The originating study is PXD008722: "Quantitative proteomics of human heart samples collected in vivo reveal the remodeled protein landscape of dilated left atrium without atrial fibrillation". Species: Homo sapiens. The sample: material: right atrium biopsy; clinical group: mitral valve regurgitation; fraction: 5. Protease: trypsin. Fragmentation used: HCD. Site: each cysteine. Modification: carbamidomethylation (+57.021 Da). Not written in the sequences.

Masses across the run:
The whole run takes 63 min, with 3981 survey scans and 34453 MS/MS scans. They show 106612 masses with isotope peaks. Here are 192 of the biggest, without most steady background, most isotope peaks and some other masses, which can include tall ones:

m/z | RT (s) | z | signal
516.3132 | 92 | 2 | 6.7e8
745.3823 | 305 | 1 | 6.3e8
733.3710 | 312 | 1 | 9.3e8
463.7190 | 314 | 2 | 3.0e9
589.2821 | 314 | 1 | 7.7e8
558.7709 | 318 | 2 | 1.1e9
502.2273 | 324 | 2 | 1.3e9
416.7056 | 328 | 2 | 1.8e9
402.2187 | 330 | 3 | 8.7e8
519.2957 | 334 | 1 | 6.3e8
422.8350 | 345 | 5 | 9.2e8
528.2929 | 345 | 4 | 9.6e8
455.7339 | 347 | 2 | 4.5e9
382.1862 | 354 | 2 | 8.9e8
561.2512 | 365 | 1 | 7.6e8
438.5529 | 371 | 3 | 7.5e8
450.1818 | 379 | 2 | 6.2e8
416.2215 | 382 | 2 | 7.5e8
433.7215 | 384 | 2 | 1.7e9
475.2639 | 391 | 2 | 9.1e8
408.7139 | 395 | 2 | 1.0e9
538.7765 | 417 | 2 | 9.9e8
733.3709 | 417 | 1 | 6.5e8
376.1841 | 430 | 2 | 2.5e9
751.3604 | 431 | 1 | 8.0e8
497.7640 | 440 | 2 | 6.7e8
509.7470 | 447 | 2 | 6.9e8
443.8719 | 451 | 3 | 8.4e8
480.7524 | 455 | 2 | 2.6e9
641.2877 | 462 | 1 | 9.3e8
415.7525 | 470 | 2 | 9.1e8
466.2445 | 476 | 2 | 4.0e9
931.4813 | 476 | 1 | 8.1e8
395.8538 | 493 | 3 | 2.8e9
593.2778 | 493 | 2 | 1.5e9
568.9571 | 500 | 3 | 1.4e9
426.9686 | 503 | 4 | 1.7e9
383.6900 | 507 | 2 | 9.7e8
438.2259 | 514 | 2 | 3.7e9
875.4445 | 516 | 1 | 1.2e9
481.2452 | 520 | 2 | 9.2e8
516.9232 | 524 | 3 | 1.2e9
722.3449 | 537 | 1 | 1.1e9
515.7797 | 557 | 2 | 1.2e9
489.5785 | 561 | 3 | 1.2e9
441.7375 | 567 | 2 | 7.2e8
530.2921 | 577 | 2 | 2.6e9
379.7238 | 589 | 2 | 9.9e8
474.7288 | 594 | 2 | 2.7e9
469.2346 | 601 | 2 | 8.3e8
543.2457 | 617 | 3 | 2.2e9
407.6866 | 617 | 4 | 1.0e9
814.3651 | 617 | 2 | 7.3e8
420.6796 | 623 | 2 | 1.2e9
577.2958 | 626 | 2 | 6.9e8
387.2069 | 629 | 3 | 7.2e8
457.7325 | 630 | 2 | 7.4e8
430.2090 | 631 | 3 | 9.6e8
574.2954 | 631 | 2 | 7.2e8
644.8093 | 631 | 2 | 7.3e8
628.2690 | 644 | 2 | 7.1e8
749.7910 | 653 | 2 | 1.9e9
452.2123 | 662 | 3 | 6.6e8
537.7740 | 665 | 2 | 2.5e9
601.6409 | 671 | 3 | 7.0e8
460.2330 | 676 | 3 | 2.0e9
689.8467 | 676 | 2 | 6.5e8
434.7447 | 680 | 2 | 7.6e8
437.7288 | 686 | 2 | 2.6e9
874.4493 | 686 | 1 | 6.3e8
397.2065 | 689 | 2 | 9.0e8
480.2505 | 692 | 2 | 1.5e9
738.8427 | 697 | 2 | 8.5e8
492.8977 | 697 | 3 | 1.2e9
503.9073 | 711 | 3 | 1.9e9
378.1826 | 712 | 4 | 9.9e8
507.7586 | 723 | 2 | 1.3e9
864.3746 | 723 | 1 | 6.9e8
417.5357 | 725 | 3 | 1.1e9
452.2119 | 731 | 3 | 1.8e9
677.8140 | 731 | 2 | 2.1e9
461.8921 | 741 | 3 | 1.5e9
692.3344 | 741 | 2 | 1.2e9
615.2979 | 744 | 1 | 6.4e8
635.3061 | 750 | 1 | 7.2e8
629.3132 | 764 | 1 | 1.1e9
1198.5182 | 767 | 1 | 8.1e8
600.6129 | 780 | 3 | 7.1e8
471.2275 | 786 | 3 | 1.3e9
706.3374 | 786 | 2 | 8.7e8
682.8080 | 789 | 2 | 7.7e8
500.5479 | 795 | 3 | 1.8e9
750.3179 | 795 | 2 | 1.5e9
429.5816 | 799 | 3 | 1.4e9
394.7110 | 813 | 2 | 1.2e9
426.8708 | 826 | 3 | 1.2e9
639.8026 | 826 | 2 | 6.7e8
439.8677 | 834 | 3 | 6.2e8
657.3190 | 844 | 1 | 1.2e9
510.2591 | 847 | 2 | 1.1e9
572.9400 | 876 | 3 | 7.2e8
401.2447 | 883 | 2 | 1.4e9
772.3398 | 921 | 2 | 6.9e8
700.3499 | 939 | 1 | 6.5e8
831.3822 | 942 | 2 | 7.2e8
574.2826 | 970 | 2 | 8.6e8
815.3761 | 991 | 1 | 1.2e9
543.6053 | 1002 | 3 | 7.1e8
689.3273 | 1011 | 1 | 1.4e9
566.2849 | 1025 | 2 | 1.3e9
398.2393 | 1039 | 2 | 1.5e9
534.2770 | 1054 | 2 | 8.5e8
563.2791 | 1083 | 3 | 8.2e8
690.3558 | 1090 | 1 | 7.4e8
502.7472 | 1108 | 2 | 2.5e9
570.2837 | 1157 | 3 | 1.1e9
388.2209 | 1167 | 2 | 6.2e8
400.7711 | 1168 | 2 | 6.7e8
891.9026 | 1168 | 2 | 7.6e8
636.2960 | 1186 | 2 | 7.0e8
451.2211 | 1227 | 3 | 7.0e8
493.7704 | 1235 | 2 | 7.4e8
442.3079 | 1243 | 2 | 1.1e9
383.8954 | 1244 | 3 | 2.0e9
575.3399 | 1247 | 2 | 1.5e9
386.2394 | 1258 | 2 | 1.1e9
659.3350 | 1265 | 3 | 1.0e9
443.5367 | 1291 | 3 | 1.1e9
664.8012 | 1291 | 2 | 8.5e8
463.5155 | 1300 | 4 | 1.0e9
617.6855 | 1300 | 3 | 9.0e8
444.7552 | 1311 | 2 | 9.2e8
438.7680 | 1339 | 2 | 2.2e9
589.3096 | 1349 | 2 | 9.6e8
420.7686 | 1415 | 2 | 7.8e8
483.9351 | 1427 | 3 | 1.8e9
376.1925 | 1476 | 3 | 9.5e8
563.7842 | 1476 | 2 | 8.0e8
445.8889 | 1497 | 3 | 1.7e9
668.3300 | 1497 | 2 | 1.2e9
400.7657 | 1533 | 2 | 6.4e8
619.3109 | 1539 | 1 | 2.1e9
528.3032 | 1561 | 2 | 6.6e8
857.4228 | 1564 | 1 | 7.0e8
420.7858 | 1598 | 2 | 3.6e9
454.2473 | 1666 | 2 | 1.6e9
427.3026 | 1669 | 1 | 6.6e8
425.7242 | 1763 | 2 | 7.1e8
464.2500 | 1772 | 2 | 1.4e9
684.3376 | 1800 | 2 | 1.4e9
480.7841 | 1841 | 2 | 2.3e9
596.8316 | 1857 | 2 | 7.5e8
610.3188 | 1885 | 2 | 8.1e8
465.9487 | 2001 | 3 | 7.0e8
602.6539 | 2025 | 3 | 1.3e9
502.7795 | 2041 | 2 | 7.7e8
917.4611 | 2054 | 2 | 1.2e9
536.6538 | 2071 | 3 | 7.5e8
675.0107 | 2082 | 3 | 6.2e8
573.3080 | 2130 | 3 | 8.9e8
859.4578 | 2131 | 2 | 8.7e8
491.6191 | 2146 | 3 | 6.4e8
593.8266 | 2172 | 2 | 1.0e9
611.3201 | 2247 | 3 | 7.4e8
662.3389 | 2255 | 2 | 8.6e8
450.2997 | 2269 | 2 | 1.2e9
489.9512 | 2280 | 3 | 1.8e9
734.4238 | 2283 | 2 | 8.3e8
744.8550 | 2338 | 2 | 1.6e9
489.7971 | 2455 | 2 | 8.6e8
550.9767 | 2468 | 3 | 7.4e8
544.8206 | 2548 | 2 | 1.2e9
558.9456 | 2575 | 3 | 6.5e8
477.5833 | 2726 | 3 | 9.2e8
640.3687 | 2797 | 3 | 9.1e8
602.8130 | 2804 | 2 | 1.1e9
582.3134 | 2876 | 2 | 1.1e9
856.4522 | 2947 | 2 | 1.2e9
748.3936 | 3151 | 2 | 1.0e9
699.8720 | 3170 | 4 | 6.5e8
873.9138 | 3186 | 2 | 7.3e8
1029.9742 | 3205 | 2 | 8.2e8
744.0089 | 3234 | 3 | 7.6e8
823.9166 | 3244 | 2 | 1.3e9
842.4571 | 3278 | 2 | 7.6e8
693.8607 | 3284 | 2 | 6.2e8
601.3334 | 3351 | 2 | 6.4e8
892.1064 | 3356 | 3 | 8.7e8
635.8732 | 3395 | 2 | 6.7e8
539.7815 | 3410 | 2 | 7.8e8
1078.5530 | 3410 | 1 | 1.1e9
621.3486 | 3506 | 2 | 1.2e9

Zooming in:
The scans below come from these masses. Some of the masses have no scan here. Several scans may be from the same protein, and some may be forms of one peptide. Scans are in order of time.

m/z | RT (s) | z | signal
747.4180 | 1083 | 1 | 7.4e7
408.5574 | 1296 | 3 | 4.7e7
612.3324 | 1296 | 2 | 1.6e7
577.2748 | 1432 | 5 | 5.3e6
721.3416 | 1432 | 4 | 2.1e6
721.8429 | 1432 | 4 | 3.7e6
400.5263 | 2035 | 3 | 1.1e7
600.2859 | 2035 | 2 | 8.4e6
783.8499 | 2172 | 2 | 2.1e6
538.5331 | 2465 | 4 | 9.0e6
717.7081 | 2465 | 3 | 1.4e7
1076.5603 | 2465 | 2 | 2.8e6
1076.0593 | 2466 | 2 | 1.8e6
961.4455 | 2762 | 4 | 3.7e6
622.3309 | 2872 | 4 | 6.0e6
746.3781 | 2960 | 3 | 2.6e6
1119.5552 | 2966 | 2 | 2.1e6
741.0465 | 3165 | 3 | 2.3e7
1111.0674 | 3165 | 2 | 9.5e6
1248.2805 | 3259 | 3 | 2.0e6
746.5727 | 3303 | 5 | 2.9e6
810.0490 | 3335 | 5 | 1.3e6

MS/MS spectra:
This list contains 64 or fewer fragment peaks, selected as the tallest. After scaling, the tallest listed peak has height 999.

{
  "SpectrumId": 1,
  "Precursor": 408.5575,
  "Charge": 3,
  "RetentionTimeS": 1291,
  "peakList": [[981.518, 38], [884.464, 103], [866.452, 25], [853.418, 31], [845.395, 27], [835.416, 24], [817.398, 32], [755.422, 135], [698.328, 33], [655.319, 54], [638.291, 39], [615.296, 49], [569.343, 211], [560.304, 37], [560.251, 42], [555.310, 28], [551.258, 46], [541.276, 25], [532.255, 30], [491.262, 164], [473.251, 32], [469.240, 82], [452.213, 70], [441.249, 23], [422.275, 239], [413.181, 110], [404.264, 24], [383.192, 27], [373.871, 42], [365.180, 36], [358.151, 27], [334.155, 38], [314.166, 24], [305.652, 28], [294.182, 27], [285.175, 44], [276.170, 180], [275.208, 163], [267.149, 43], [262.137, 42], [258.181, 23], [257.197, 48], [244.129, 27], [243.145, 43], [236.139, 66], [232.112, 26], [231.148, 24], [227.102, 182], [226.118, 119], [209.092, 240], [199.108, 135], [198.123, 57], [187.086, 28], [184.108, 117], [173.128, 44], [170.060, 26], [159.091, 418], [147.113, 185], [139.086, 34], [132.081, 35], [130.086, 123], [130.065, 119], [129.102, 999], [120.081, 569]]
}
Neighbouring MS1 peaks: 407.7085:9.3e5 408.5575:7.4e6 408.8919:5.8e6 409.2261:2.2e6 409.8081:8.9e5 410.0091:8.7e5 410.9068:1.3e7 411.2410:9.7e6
Shortlist:
* NKPEWFFKK (prob. 99%)
Annotation: 147.113 is y1, 275.208 is y2, 422.275 is y3, 569.343 is y4, 285.175 is y4²⁺, 755.422 is y5, 884.464 is y6, 981.518 is y7, 491.262 is y7²⁺, 555.310 is y8²⁺, 243.145 is b2, 469.240 is b4, 655.319 is b5, 129.102 is y1-H2O, 130.086 is y1-NH3, 257.197 is y2-H2O, 258.181 is y2-NH3, 404.264 is y3-H2O, 866.452 is y6-H2O, 226.118 is b2-NH3, 452.213 is b4-NH3, 638.291 is b5-NH3, 199.108 is internal PE-CO, 209.092 is internal PE-H2O, 227.102 is internal PE, 276.170 is internal FK, 334.155 is internal WF, 413.181 is internal PEW, 541.276 is internal KPEW, 560.251 is internal PEWF, 835.416 is internal PEWFFK, 120.081 is imm. F, 159.091 is imm. W

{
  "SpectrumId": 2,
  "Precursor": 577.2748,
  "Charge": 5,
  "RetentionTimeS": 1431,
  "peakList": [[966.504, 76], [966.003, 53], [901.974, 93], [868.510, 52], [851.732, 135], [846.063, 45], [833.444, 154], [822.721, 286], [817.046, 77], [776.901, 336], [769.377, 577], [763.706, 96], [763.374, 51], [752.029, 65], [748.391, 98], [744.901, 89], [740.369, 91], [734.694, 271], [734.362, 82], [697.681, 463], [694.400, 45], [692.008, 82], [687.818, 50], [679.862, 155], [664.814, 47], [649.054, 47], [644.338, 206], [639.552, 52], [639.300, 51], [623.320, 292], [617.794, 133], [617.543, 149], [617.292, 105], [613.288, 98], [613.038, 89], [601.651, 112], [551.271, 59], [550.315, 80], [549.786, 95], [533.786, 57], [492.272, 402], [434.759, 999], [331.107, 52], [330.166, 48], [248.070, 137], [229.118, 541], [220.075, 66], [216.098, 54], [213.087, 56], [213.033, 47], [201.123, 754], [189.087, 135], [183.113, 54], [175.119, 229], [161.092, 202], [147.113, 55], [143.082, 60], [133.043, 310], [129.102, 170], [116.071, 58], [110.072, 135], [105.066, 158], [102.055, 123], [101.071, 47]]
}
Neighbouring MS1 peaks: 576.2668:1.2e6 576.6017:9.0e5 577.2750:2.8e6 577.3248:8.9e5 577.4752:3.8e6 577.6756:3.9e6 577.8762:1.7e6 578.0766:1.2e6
Shortlist:
* VETSCSQCGAHLGHIFDDGPRPTGKR (prob. 99%)
Annotation: 175.119 is y1, 868.510 is y8, 434.759 is y8²⁺, 492.272 is y9²⁺, 549.786 is y10²⁺, 623.320 is y11²⁺, 679.862 is y12²⁺, 748.391 is y13²⁺, 776.901 is y14²⁺, 833.444 is y15²⁺, 901.974 is y16²⁺, 601.651 is y16³⁺, 966.003 is y18²⁺, 644.338 is y18³⁺, 697.681 is y19³⁺, 740.369 is y20³⁺, 769.377 is y21³⁺, 822.721 is y22³⁺, 851.732 is y23³⁺, 229.118 is b2, 330.166 is b3, 966.504 is y9-NH3, 201.123 is a2, 161.092 is internal TS-CO, 189.087 is internal TS, 216.098 is internal SQ, 220.075 is internal SC-CO, 248.070 is internal SC, 101.071 is imm. Q, 102.055 is imm. E, 110.072 is imm. H, 133.043 is imm. C(cam)

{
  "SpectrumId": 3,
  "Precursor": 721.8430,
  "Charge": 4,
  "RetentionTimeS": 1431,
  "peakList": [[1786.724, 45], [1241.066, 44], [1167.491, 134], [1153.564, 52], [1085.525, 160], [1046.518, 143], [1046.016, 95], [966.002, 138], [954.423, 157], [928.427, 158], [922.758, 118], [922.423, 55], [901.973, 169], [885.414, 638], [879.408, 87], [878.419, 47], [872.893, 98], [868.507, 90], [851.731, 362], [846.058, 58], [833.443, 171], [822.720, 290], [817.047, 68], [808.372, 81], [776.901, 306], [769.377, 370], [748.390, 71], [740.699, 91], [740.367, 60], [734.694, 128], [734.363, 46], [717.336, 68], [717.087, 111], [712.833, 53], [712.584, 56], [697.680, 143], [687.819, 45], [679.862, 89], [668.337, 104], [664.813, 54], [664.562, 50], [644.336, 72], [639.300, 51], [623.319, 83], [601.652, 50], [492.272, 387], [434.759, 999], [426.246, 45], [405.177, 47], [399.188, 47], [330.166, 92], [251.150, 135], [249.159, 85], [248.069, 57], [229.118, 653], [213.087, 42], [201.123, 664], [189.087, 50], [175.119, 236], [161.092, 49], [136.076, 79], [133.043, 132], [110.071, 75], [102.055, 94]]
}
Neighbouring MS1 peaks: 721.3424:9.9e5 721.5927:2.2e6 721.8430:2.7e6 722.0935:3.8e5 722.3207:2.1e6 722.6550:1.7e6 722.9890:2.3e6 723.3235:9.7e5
Shortlist:
* VETSCSQCGAHLGHIFDDGPRPTGKR isolated at M+2 (prob. 99%)
Annotation: 175.119 is y1, 868.507 is y8, 434.759 is y8²⁺, 492.272 is y9²⁺, 623.319 is y11²⁺, 679.862 is y12²⁺, 748.390 is y13²⁺, 776.901 is y14²⁺, 833.443 is y15²⁺, 901.973 is y16²⁺, 601.652 is y16³⁺, 966.002 is y18²⁺, 644.336 is y18³⁺, 1046.016 is y19²⁺, 697.680 is y19³⁺, 740.367 is y20³⁺, 1153.564 is y21²⁺, 769.377 is y21³⁺, 822.720 is y22³⁺, 851.731 is y23³⁺, 885.414 is y24³⁺, 928.427 is y25³⁺, 229.118 is b2, 330.166 is b3, 426.246 is y8-NH3²⁺, 399.188 is b4-H2O, 201.123 is a2, 717.087 is p-NH3⁴⁺, 161.092 is internal TS-CO, 189.087 is internal TS, 248.069 is internal SC, 251.150 is internal HL, 102.055 is imm. E, 110.071 is imm. H, 133.043 is imm. C(cam), 717.336 is p-NH3⁴⁺ 13C, 740.699 is y20³⁺ 13C, 1046.518 is y19²⁺ 13C

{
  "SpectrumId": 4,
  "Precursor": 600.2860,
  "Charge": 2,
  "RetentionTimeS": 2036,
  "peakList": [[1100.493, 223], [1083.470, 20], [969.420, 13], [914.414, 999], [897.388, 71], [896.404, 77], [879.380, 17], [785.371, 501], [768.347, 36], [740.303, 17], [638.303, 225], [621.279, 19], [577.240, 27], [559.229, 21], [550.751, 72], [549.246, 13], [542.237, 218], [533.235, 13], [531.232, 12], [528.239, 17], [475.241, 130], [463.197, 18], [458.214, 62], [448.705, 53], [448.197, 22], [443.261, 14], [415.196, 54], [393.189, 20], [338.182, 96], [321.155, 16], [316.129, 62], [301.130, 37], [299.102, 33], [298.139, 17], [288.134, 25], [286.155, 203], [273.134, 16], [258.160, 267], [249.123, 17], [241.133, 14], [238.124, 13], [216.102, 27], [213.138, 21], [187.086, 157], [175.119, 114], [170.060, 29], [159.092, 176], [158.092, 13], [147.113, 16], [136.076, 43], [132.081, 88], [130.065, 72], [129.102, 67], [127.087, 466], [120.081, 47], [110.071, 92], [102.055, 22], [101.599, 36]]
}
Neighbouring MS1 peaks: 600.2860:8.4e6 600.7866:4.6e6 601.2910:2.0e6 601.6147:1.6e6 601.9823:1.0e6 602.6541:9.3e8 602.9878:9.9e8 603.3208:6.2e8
Shortlist:
* VWEFYHYR (prob. 99%)
Annotation: 175.119 is y1, 338.182 is y2, 475.241 is y3, 638.303 is y4, 785.371 is y5, 393.189 is y5²⁺, 914.414 is y6, 1100.493 is y7, 550.751 is y7²⁺, 286.155 is b2, 415.196 is b3, 158.092 is y1-NH3, 321.155 is y2-NH3, 458.214 is y3-NH3, 621.279 is y4-NH3, 768.347 is y5-NH3, 896.404 is y6-H2O, 897.388 is y6-NH3, 448.705 is y6-H2O²⁺, 1083.470 is y7-NH3, 542.237 is y7-NH3²⁺, 258.160 is a2, 273.134 is internal YH-CO, 288.134 is internal WE-CO, 301.130 is internal YH, 316.129 is internal WE, 448.197 is internal FYH, 463.197 is internal WEF, 577.240 is internal EFYH, 102.055 is imm. E, 110.071 is imm. H, 120.081 is imm. F, 136.076 is imm. Y, 159.092 is imm. W

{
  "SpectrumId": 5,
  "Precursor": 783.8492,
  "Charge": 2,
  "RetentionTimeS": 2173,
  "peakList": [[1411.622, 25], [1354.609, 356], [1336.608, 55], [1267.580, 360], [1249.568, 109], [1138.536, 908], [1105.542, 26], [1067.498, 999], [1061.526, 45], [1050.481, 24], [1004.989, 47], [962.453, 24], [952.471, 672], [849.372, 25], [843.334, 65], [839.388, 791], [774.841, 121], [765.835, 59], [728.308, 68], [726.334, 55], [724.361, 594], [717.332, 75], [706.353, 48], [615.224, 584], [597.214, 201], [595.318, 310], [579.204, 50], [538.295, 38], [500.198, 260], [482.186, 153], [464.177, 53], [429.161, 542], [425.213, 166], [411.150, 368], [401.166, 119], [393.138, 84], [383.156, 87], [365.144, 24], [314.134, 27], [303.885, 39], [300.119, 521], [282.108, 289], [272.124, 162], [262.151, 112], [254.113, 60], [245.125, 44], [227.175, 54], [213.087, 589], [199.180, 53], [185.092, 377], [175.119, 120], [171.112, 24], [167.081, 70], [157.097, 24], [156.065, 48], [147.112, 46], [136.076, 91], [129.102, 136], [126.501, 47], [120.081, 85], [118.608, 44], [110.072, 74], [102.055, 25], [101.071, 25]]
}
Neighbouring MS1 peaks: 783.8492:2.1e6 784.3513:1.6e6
Shortlist:
* DPSEGEASGRTDTSR isolated at M+2 (prob. 55%)
Annotation: 175.119 is y1, 262.151 is y2, 213.087 is b2, 300.119 is b3, 429.161 is b4, 615.224 is b6, 245.125 is y2-NH3, 282.108 is b3-H2O, 411.150 is b4-H2O, 597.214 is b6-H2O, 185.092 is a2, 272.124 is a3, 401.166 is a4, 314.134 is internal PSE, 500.198 is internal PSEGE, 102.055 is imm. E

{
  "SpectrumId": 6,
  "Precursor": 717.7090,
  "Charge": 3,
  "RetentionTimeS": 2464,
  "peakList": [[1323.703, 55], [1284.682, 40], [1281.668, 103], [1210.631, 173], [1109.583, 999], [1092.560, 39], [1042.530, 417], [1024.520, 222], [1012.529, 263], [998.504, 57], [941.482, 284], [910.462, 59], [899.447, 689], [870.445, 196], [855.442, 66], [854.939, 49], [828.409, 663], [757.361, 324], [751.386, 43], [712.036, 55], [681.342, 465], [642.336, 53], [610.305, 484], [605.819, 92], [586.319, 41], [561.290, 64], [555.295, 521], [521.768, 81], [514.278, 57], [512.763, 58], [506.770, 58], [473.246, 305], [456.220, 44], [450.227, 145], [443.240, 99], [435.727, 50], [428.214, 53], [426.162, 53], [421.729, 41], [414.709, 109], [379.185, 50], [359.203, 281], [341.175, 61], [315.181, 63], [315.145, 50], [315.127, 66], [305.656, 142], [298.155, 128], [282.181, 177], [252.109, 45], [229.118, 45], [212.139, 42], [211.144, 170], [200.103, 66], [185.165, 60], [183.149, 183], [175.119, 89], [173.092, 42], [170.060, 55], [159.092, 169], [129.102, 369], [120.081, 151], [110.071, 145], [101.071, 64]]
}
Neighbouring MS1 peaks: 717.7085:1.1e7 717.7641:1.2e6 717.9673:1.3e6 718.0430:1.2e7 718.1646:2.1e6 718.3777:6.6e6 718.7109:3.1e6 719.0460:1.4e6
Shortlist:
* KWQAQDLATPLAFAHNPSR (prob. 99%)
Annotation: 175.119 is y1, 359.203 is y3, 473.246 is y4, 610.305 is y5, 305.656 is y5²⁺, 681.342 is y6, 341.175 is y6²⁺, 828.409 is y7, 414.709 is y7²⁺, 899.447 is y8, 450.227 is y8²⁺, 1012.529 is y9, 506.770 is y9²⁺, 1109.583 is y10, 555.295 is y10²⁺, 1210.631 is y11, 605.819 is y11²⁺, 1281.668 is y12, 854.939 is y16²⁺, 315.181 is b2, 443.240 is b3, 514.278 is b4, 642.336 is b5, 757.361 is b6, 379.185 is b6²⁺, 870.445 is b7, 435.727 is b7²⁺, 941.482 is b8, 1042.530 is b9, 521.768 is b9²⁺, 1323.703 is b12, 456.220 is y4-NH3, 1092.560 is y10-NH3, 910.462 is y17-NH3²⁺, 298.155 is b2-NH3, 1024.520 is b9-H2O, 512.763 is b9-H2O²⁺, 561.290 is b10-H2O²⁺, 712.036 is p-NH3³⁺, 173.092 is internal AT, 183.149 is internal PL-CO, 200.103 is internal QA, 211.144 is internal PL, 229.118 is internal DL, 252.109 is internal HN, 282.181 is internal PLA, 315.127 is internal AQD, 315.145 is internal WQ, 428.214 is internal AQDL, 101.071 is imm. Q, 110.071 is imm. H, 120.081 is imm. F, 159.092 is imm. W, 855.442 is y16²⁺ 13C

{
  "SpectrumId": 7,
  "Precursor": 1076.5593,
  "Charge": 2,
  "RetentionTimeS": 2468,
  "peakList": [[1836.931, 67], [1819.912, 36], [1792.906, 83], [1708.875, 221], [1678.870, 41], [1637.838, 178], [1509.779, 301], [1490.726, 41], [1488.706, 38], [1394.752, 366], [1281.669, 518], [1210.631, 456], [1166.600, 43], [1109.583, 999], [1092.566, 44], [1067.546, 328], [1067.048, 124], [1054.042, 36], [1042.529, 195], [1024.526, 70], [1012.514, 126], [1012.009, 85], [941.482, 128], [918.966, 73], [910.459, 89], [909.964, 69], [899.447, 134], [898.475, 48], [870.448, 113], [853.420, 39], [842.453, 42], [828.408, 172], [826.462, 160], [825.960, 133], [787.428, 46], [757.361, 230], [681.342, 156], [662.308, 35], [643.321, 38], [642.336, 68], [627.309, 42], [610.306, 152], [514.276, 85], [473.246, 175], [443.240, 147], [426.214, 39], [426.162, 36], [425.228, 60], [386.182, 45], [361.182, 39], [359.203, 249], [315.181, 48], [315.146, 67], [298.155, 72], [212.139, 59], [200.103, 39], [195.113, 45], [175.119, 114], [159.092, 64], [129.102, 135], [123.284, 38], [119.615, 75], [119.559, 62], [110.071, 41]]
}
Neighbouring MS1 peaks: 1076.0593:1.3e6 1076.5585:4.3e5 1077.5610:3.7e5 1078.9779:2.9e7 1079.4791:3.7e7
Shortlist:
* KWQAQDLATPLAFAHNPSR isolated at M+1 (prob. 99%)
Annotation: 175.119 is y1, 359.203 is y3, 473.246 is y4, 610.306 is y5, 681.342 is y6, 828.408 is y7, 899.447 is y8, 1109.583 is y10, 1210.631 is y11, 1281.669 is y12, 1394.752 is y13, 1509.779 is y14, 1637.838 is y15, 1708.875 is y16, 1836.931 is y17, 918.966 is y17²⁺, 1012.009 is y18²⁺, 315.181 is b2, 443.240 is b3, 514.276 is b4, 642.336 is b5, 757.361 is b6, 870.448 is b7, 941.482 is b8, 1042.529 is b9, 1678.870 is b15, 1792.906 is b16, 1092.566 is y10-NH3, 1819.912 is y17-NH3, 909.964 is y17-H2O²⁺, 910.459 is y17-NH3²⁺, 298.155 is b2-NH3, 425.228 is b3-H2O, 426.214 is b3-NH3, 853.420 is b7-NH3, 1024.526 is b9-H2O, 842.453 is a7, 1067.048 is p-H2O²⁺, 1067.546 is p-NH3²⁺, 200.103 is internal QA, 315.146 is internal WQ, 386.182 is internal WQA, 110.071 is imm. H, 159.092 is imm. W, 1012.514 is y18²⁺ 13C

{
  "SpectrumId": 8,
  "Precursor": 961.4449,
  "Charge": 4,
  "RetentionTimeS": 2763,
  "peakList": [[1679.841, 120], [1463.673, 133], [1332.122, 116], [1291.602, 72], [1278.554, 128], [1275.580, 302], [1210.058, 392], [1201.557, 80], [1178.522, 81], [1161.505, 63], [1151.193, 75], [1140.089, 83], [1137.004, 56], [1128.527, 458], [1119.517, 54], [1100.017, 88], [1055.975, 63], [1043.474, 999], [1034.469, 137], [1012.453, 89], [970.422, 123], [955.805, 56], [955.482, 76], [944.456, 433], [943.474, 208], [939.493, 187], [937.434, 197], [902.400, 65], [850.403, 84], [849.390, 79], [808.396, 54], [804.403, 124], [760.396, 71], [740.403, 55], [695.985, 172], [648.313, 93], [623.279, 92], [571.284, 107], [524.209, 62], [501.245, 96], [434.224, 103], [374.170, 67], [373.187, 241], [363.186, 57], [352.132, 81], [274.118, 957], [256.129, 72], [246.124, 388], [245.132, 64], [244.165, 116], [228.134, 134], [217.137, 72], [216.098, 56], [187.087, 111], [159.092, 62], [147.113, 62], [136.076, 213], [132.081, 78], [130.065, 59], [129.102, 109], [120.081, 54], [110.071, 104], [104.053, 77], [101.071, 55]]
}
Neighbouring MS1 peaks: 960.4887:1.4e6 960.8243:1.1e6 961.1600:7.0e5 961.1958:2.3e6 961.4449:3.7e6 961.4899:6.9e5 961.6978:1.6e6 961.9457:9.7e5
Shortlist:
* SWVQFNSNSQLMYGLPDSSHVGKHEYFMHATDK isolated at M+2 (prob. 99%)
Annotation: 147.113 is y1, 363.186 is y3, 434.224 is y4, 571.284 is y5, 1012.453 is y8, 1278.554 is y10, 1463.673 is y12, 850.403 is y14²⁺, 937.434 is y16²⁺, 1043.474 is y18²⁺, 695.985 is y18³⁺, 1100.017 is y19²⁺, 1128.527 is y20²⁺, 1210.058 is y21²⁺, 1275.580 is y22²⁺, 1332.122 is y23²⁺, 274.118 is b2, 373.187 is b3, 501.245 is b4, 648.313 is b5, 849.390 is b7, 1178.522 is b10, 1291.602 is b11, 129.102 is y1-H2O, 1034.469 is y18-H2O²⁺, 1119.517 is y20-H2O²⁺, 1161.505 is b10-NH3, 246.124 is a2, 216.098 is internal SQ, 217.137 is internal LM-CO, 228.134 is internal VQ, 245.132 is internal LM, 352.132 is internal MYG, 524.209 is internal PDSSH, 623.279 is internal PDSSHV, 101.071 is imm. Q, 104.053 is imm. M, 110.071 is imm. H, 120.081 is imm. F, 136.076 is imm. Y, 159.092 is imm. W

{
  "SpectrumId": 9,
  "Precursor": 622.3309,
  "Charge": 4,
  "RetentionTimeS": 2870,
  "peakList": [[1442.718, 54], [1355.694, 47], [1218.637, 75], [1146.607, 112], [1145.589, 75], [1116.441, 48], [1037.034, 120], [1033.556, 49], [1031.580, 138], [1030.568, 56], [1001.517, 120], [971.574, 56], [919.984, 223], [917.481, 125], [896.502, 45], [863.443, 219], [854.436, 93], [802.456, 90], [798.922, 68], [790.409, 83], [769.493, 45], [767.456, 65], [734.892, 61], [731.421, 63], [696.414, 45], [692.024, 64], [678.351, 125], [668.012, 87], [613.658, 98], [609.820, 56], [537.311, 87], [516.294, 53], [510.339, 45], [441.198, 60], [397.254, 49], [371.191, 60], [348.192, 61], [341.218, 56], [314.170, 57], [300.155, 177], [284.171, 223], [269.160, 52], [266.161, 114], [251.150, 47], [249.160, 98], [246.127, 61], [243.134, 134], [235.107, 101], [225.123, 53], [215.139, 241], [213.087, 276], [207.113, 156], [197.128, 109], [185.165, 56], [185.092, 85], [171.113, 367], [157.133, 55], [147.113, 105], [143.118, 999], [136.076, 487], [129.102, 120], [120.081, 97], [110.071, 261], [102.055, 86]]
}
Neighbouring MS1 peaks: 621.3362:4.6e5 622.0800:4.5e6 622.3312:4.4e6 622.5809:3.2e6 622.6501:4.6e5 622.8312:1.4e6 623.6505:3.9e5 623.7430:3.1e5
Shortlist:
* GIELAYLEQLHGQHEAWLIHK isolated at M+1 (prob. 90%)
Annotation: 147.113 is y1, 284.171 is y2, 397.254 is y3, 510.339 is y4, 696.414 is y5, 767.456 is y6, 896.502 is y7, 1033.556 is y8, 1218.637 is y10, 609.820 is y10²⁺, 1355.694 is y11, 678.351 is y11²⁺, 734.892 is y12²⁺, 798.922 is y13²⁺, 863.443 is y14²⁺, 919.984 is y15²⁺, 613.658 is y15³⁺, 1001.517 is y16²⁺, 668.012 is y16³⁺, 1037.034 is y17²⁺, 171.113 is b2, 300.155 is b3, 129.102 is y1-H2O, 266.161 is y2-H2O, 790.409 is y13-NH3²⁺, 854.436 is y14-H2O²⁺, 143.118 is a2, 207.113 is internal AY-CO, 215.139 is internal IE-CO, 225.123 is internal IE-H2O, 235.107 is internal AY, 243.134 is internal IE, 251.150 is internal LH, 314.170 is internal ELA, 348.192 is internal LAY, 371.191 is internal LEQ, 102.055 is imm. E, 110.071 is imm. H, 136.076 is imm. Y

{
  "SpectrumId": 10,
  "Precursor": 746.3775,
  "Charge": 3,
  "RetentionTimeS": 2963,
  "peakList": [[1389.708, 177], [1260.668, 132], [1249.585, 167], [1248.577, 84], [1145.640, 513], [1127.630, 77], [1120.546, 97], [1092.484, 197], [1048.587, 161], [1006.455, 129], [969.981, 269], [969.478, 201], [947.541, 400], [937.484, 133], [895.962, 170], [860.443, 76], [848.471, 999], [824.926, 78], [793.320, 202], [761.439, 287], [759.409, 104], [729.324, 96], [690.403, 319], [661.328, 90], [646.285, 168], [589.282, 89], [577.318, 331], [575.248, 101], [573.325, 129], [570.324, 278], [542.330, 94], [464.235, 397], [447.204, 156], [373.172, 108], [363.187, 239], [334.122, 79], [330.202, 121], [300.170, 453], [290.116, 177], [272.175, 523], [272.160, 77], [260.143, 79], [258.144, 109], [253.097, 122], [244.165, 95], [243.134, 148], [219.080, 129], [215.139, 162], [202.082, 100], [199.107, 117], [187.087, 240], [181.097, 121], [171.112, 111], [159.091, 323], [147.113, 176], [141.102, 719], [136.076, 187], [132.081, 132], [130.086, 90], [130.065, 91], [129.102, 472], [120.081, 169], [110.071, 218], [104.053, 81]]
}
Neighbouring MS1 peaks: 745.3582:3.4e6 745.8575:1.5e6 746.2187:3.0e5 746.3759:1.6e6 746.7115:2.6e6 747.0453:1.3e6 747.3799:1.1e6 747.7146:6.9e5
Shortlist:
* LWM[Oxidation]AAMKEDPTVSALLTSEK (prob. 99%)
Annotation: 147.113 is y1, 363.187 is y3, 464.235 is y4, 577.318 is y5, 690.403 is y6, 761.439 is y7, 848.471 is y8, 947.541 is y9, 1048.587 is y10, 1145.640 is y11, 573.325 is y11²⁺, 1260.668 is y12, 1389.708 is y13, 759.409 is y14²⁺, 824.926 is y15²⁺, 860.443 is y16²⁺, 895.962 is y17²⁺, 969.478 is y18²⁺, 300.170 is b2, 447.204 is b3, 589.282 is b5, 1092.484 is b9, 129.102 is y1-H2O, 130.086 is y1-NH3, 258.144 is y2-H2O, 1127.630 is y11-H2O, 937.484 is y18-CH4SO²⁺, 272.175 is a2, 171.112 is internal PT-CO, 181.097 is internal PT-H2O, 199.107 is internal PT, 215.139 is internal LT, 219.080 is internal M[Oxidation]A, 260.143 is internal MK, 272.160 is internal SAL, 290.116 is internal M[Oxidation]AA, 334.122 is internal WM[Oxidation], 373.172 is internal KED, 104.053 is imm. M, 159.091 is imm. W, 969.981 is y18²⁺ 13C

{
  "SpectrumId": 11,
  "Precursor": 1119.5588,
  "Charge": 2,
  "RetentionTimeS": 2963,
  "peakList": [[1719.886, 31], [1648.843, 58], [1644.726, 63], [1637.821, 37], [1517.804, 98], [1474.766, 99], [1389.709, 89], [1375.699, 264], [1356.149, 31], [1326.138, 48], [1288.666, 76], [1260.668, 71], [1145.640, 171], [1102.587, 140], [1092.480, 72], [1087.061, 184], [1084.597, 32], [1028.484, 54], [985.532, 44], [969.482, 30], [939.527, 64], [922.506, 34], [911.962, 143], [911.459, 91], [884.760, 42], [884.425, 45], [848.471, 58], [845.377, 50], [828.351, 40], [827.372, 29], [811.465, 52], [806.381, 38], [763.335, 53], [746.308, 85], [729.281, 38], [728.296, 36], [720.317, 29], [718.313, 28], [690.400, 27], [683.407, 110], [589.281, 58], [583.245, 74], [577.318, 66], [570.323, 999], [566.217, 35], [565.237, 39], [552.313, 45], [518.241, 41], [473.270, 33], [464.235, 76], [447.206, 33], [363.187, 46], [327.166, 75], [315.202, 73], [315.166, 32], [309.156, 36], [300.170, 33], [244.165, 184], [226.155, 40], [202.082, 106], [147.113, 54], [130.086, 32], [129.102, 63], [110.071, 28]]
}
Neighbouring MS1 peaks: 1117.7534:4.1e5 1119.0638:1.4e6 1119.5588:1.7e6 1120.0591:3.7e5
Shortlist:
* LWM[Oxidation]AAMKEDPTVSALLTSEK isolated at M+1 (prob. 90%)
Annotation: 147.113 is y1, 363.187 is y3, 464.235 is y4, 577.318 is y5, 690.400 is y6, 848.471 is y8, 1145.640 is y11, 1260.668 is y12, 1389.709 is y13, 1517.804 is y14, 1648.843 is y15, 1719.886 is y16, 969.482 is y18²⁺, 300.170 is b2, 447.206 is b3, 518.241 is b4, 589.281 is b5, 720.317 is b6, 1092.480 is b9, 129.102 is y1-H2O, 130.086 is y1-NH3, 1028.484 is b9-CH4SO, 1087.061 is p-CH4SO²⁺

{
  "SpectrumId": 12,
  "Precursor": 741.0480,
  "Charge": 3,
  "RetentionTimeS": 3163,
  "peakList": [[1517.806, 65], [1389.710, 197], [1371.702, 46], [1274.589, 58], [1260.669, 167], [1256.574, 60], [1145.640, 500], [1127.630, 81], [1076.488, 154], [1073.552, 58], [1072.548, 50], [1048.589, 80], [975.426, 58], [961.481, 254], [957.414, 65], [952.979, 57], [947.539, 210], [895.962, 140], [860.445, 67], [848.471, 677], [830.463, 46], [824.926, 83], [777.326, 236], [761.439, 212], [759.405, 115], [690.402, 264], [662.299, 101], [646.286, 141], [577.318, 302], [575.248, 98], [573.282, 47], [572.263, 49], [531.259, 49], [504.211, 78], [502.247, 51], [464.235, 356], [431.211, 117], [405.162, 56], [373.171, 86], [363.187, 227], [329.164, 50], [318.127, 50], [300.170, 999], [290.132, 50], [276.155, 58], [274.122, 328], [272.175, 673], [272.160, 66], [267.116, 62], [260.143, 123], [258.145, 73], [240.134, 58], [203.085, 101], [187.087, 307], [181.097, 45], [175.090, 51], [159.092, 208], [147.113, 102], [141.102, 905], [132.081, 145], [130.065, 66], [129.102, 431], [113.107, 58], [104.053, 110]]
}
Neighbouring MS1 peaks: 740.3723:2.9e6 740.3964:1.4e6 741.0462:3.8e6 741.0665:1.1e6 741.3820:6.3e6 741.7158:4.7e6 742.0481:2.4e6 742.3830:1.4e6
Against scan 10, the neutral mass is about 15.99 Da lighter. The peaks in common include scan 10's y10, y11, y12, y13, y14²⁺, y15²⁺, y16²⁺ and y17²⁺. Moved by the same mass: that scan's b3 to 431.211, b5 to 573.282, b9 to 1076.488.
Shortlist:
* LWMAAMKEDPTVSALLTSEK (prob. 99%)
Annotation: 147.113 is y1, 276.155 is y2, 363.187 is y3, 464.235 is y4, 577.318 is y5, 690.402 is y6, 761.439 is y7, 848.471 is y8, 947.539 is y9, 1048.589 is y10, 1145.640 is y11, 1260.669 is y12, 1389.710 is y13, 1517.806 is y14, 759.405 is y14²⁺, 824.926 is y15²⁺, 860.445 is y16²⁺, 895.962 is y17²⁺, 300.170 is b2, 431.211 is b3, 502.247 is b4, 573.282 is b5, 1076.488 is b9, 1274.589 is b11, 129.102 is y1-H2O, 258.145 is y2-H2O, 830.463 is y8-H2O, 1127.630 is y11-H2O, 1371.702 is y13-H2O, 1256.574 is b11-H2O, 272.175 is a2, 175.090 is internal MA-CO, 203.085 is internal MA, 260.143 is internal MK, 272.160 is internal SAL, 274.122 is internal MAA, 290.132 is internal WM-CO, 318.127 is internal WM, 373.171 is internal KED, 405.162 is internal MAAM, 504.211 is internal MKED, 104.053 is imm. M, 159.092 is imm. W

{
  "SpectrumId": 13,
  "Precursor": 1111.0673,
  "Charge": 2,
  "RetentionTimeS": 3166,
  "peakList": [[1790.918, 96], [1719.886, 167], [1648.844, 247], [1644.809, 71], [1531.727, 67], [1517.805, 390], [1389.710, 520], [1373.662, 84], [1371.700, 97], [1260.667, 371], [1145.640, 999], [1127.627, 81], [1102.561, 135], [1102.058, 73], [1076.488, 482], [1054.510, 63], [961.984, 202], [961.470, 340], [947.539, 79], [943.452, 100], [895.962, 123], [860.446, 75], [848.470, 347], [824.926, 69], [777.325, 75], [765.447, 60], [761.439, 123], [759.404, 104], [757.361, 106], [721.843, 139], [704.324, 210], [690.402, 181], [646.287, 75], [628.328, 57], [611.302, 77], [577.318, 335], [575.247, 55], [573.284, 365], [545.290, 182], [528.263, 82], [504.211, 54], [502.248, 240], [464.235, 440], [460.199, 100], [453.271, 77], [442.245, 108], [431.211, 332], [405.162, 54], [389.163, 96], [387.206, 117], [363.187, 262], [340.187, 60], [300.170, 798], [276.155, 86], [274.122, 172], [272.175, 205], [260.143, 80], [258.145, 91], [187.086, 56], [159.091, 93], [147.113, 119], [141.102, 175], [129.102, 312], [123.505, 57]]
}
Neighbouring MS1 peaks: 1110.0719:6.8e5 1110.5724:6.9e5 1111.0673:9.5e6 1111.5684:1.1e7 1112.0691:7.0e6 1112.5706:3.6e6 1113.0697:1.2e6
Same neutral mass as scan 12, at another charge and at about the same time. Recurring here: that scan's y11, y12, y13, y14, y14²⁺, y15²⁺, y16²⁺ and y17²⁺.
Shortlist:
* LWMAAMKEDPTVSALLTSEK (prob. 99%)
Annotation: 147.113 is y1, 276.155 is y2, 363.187 is y3, 464.235 is y4, 577.318 is y5, 690.402 is y6, 761.439 is y7, 848.470 is y8, 947.539 is y9, 1145.640 is y11, 1260.667 is y12, 1389.710 is y13, 1517.805 is y14, 759.404 is y14²⁺, 1648.844 is y15, 824.926 is y15²⁺, 1719.886 is y16, 860.446 is y16²⁺, 1790.918 is y17, 895.962 is y17²⁺, 300.170 is b2, 431.211 is b3, 502.248 is b4, 573.284 is b5, 704.324 is b6, 961.470 is b8, 1076.488 is b9, 1373.662 is b12, 1531.727 is b14, 1644.809 is b15, 129.102 is y1-H2O, 258.145 is y2-H2O, 1127.627 is y11-H2O, 1371.700 is y13-H2O, 943.452 is b8-H2O, 721.843 is b13-H2O²⁺, 757.361 is b14-H2O²⁺, 272.175 is a2, 545.290 is a5, 1102.058 is p-H2O²⁺, 1102.561 is p-NH3²⁺, 260.143 is internal MK, 274.122 is internal MAA, 389.163 is internal WMA, 405.162 is internal MAAM, 460.199 is internal WMAA, 504.211 is internal MKED, 159.091 is imm. W

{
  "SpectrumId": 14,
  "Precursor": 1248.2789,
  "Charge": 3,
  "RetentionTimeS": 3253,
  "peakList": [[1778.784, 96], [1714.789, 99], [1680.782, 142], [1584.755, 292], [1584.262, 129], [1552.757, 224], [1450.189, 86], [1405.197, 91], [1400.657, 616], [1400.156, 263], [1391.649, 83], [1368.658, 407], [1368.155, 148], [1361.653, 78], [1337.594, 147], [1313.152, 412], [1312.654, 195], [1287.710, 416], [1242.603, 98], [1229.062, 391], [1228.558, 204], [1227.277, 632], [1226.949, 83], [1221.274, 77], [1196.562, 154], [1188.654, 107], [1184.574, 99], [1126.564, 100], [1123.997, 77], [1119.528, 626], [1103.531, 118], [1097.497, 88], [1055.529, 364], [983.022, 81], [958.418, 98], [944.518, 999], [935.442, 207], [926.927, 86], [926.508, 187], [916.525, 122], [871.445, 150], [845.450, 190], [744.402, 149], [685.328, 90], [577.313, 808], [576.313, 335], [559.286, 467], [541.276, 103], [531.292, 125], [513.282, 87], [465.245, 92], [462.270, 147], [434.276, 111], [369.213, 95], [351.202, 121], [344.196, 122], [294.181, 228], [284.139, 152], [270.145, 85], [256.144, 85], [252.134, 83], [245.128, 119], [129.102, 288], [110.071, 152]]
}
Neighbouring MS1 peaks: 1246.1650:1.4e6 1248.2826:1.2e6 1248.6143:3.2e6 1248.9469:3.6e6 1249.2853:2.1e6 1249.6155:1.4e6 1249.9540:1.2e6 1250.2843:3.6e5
Shortlist:
* KIGYNPATVPFVPISGWHGDNMLEPSPNM[Oxidation]PWFK (prob. 90%)
Annotation: 294.181 is y2, 577.313 is y4, 935.442 is y7, 1119.528 is y9, 1361.653 is y11, 1778.784 is y15, 958.418 is y16²⁺, 1228.558 is y21²⁺, 1400.156 is y24²⁺, 1584.262 is y28²⁺, 462.270 is b4, 576.313 is b5, 744.402 is b7, 845.450 is b8, 944.518 is b9, 1287.710 is b12, 983.022 is b18²⁺, 1312.654 is b24²⁺, 129.102 is y1-H2O, 871.445 is y7-CH4SO, 1055.529 is y9-CH4SO, 1184.574 is y10-CH4SO, 1714.789 is y15-CH4SO, 1196.562 is y21-CH4SO²⁺, 1368.155 is y24-CH4SO²⁺, 1391.649 is y24-NH3²⁺, 559.286 is b5-NH3, 926.508 is b9-H2O, 434.276 is a4, 916.525 is a9, 1226.949 is p-CH4SO³⁺, 1242.603 is p-NH3³⁺, 245.128 is internal PF, 252.134 is internal PAT-H2O, 256.144 is internal PW-CO, 270.145 is internal PAT, 284.139 is internal PW, 344.196 is internal VPF, 369.213 is internal PATV, 541.276 is internal PISGW, 110.071 is imm. H, 1229.062 is y21²⁺ 13C, 1313.152 is b24²⁺ 13C, 1368.658 is y24-CH4SO²⁺ 13C, 1400.657 is y24²⁺ 13C, 1584.755 is y28²⁺ 13C

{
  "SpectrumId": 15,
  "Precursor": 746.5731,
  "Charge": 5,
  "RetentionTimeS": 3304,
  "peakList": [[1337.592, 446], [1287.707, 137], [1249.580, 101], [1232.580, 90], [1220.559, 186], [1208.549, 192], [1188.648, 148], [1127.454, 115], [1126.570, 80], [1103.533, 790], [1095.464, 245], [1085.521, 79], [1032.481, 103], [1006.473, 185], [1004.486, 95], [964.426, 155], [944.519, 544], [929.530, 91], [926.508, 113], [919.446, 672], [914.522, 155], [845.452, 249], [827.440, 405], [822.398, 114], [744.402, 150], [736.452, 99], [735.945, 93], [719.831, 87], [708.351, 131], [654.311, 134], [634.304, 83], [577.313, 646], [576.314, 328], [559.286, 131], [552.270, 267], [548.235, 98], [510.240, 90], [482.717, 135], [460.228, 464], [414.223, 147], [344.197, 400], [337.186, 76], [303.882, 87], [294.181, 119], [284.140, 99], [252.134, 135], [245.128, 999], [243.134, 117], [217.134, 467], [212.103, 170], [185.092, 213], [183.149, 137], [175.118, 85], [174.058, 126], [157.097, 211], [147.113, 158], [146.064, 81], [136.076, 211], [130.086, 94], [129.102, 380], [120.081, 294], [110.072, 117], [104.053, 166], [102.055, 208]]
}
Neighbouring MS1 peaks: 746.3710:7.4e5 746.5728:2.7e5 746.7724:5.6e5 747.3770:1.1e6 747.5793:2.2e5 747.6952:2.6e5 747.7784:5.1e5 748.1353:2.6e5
Shortlist:
* KIGYNPATVPFVPISGWHGDNMLEPSPNMPWFK isolated at M+2 (prob. 99%)
Annotation: 147.113 is y1, 294.181 is y2, 577.313 is y4, 708.351 is y5, 822.398 is y6, 919.446 is y7, 460.228 is y7²⁺, 1006.473 is y8, 1103.533 is y9, 552.270 is y9²⁺, 1232.580 is y10, 1220.559 is y21²⁺, 576.314 is b5, 337.186 is b6²⁺, 744.402 is b7, 845.452 is b8, 944.519 is b9, 1188.648 is b11, 1287.707 is b12, 129.102 is y1-H2O, 130.086 is y1-NH3, 1085.521 is y9-H2O, 559.286 is b5-NH3, 827.440 is b8-H2O, 414.223 is b8-H2O²⁺, 926.508 is b9-H2O, 157.097 is internal PS-CO, 185.092 is internal PS, 212.103 is internal NP, 217.134 is internal PF-CO, 243.134 is internal LE, 245.128 is internal PF, 284.140 is internal PW, 344.197 is internal VPF, 102.055 is imm. E, 104.053 is imm. M, 110.072 is imm. H, 120.081 is imm. F, 136.076 is imm. Y

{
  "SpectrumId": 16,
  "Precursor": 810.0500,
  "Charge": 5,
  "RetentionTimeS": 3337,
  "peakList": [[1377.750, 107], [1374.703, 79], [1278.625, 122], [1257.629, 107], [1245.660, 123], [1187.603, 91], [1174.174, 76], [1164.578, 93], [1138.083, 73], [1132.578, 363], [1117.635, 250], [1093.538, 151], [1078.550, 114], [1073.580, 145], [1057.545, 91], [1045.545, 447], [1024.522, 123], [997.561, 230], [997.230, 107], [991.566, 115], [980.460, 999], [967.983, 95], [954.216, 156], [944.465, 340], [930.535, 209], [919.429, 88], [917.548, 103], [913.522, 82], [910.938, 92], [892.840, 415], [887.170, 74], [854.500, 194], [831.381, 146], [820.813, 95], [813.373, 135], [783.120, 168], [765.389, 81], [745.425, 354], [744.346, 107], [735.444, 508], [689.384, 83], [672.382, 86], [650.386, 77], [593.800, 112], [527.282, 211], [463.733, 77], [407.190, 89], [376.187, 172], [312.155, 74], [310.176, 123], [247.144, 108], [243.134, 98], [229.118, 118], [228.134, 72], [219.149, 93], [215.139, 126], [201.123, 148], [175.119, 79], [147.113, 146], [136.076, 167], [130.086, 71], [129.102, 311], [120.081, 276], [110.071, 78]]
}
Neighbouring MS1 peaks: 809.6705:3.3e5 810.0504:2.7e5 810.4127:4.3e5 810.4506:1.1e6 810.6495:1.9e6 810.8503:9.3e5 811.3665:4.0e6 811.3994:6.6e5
Shortlist:
* KEGN[Deamidated]ASGVSLLEALDTILPPTRPTDKPLRLPLQDVYK (prob. 80%)
Annotation: 147.113 is y1, 310.176 is y2, 735.444 is y12²⁺, 1117.635 is y19²⁺, 745.425 is y19³⁺, 1174.174 is y20²⁺, 783.120 is y20³⁺, 820.813 is y21³⁺, 854.500 is y22³⁺, 892.840 is y23³⁺, 930.535 is y24³⁺, 954.216 is y25³⁺, 997.230 is y26³⁺, 744.346 is b8, 831.381 is b9, 944.465 is b10, 1057.545 is b11, 593.800 is b12²⁺, 1257.629 is b13, 129.102 is y1-H2O, 130.086 is y1-NH3, 813.373 is b9-H2O, 407.190 is b9-H2O²⁺, 463.733 is b10-H2O²⁺, 1045.545 is b21-H2O²⁺, 201.123 is internal SL, 215.139 is internal TI, 229.118 is internal LD, 243.134 is internal LE, 136.076 is imm. Y, 997.561 is y26³⁺ 13C

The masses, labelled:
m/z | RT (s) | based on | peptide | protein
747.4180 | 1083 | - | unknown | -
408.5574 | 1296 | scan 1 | NKPEWFFKK | GSTO1
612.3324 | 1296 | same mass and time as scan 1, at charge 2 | NKPEWFFKK | GSTO1
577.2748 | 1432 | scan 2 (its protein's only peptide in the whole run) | VETSCSQCGAHLGHIFDDGPRPTGKR | MSRB3 (or a close relative) (rests on one peptide)
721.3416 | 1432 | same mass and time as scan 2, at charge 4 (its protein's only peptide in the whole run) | VETSCSQCGAHLGHIFDDGPRPTGKR | MSRB3 (or a close relative) (rests on one peptide)
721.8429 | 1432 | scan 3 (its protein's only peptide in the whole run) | VETSCSQCGAHLGHIFDDGPRPTGKR isolated at M+2 | MSRB3 (or a close relative) (rests on one peptide)
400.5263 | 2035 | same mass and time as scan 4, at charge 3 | VWEFYHYR | SIRT5
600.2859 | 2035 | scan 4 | VWEFYHYR | SIRT5
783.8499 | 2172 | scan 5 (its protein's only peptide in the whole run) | DPSEGEASGRTDTSR isolated at M+2 (uncertain) | MARK1, if the peptide is right (rests on one peptide)
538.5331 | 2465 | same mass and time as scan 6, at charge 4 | KWQAQDLATPLAFAHNPSR | SIRT5
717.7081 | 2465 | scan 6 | KWQAQDLATPLAFAHNPSR | SIRT5
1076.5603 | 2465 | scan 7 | KWQAQDLATPLAFAHNPSR isolated at M+1 | SIRT5
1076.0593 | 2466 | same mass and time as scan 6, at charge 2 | KWQAQDLATPLAFAHNPSR | SIRT5
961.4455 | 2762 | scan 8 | SWVQFNSNSQLMYGLPDSSHVGKHEYFMHATDK isolated at M+2 | DAG1
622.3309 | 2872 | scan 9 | GIELAYLEQLHGQHEAWLIHK isolated at M+1 | -
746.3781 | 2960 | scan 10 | LWM[Oxidation]AAMKEDPTVSALLTSEK | GSTO1
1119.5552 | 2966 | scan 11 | LWM[Oxidation]AAMKEDPTVSALLTSEK isolated at M+1 | GSTO1
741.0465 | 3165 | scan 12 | LWMAAMKEDPTVSALLTSEK | GSTO1
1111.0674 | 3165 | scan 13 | LWMAAMKEDPTVSALLTSEK | GSTO1
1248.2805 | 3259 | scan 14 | KIGYNPATVPFVPISGWHGDNMLEPSPNM[Oxidation]PWFK | EEF1A2
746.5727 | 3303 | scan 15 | KIGYNPATVPFVPISGWHGDNMLEPSPNMPWFK isolated at M+2 | EEF1A2
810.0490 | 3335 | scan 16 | KEGN[Deamidated]ASGVSLLEALDTILPPTRPTDKPLRLPLQDVYK (uncertain) | EEF1A2, if the peptide is right

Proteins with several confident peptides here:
- Scans 1, 10, 11, 12 and 13: 2 peptides of Glutathione S-transferase omega-1 (GSTO1, P78417). These scans cover residues 58-66 and 201-220 of its 241 residues.
- Scans 4, 6 and 7: 2 peptides of NAD-dependent protein deacylase sirtuin-5, mitochondrial (SIRT5, Q9NXA8). These scans cover residues 79-105 of its 310 residues.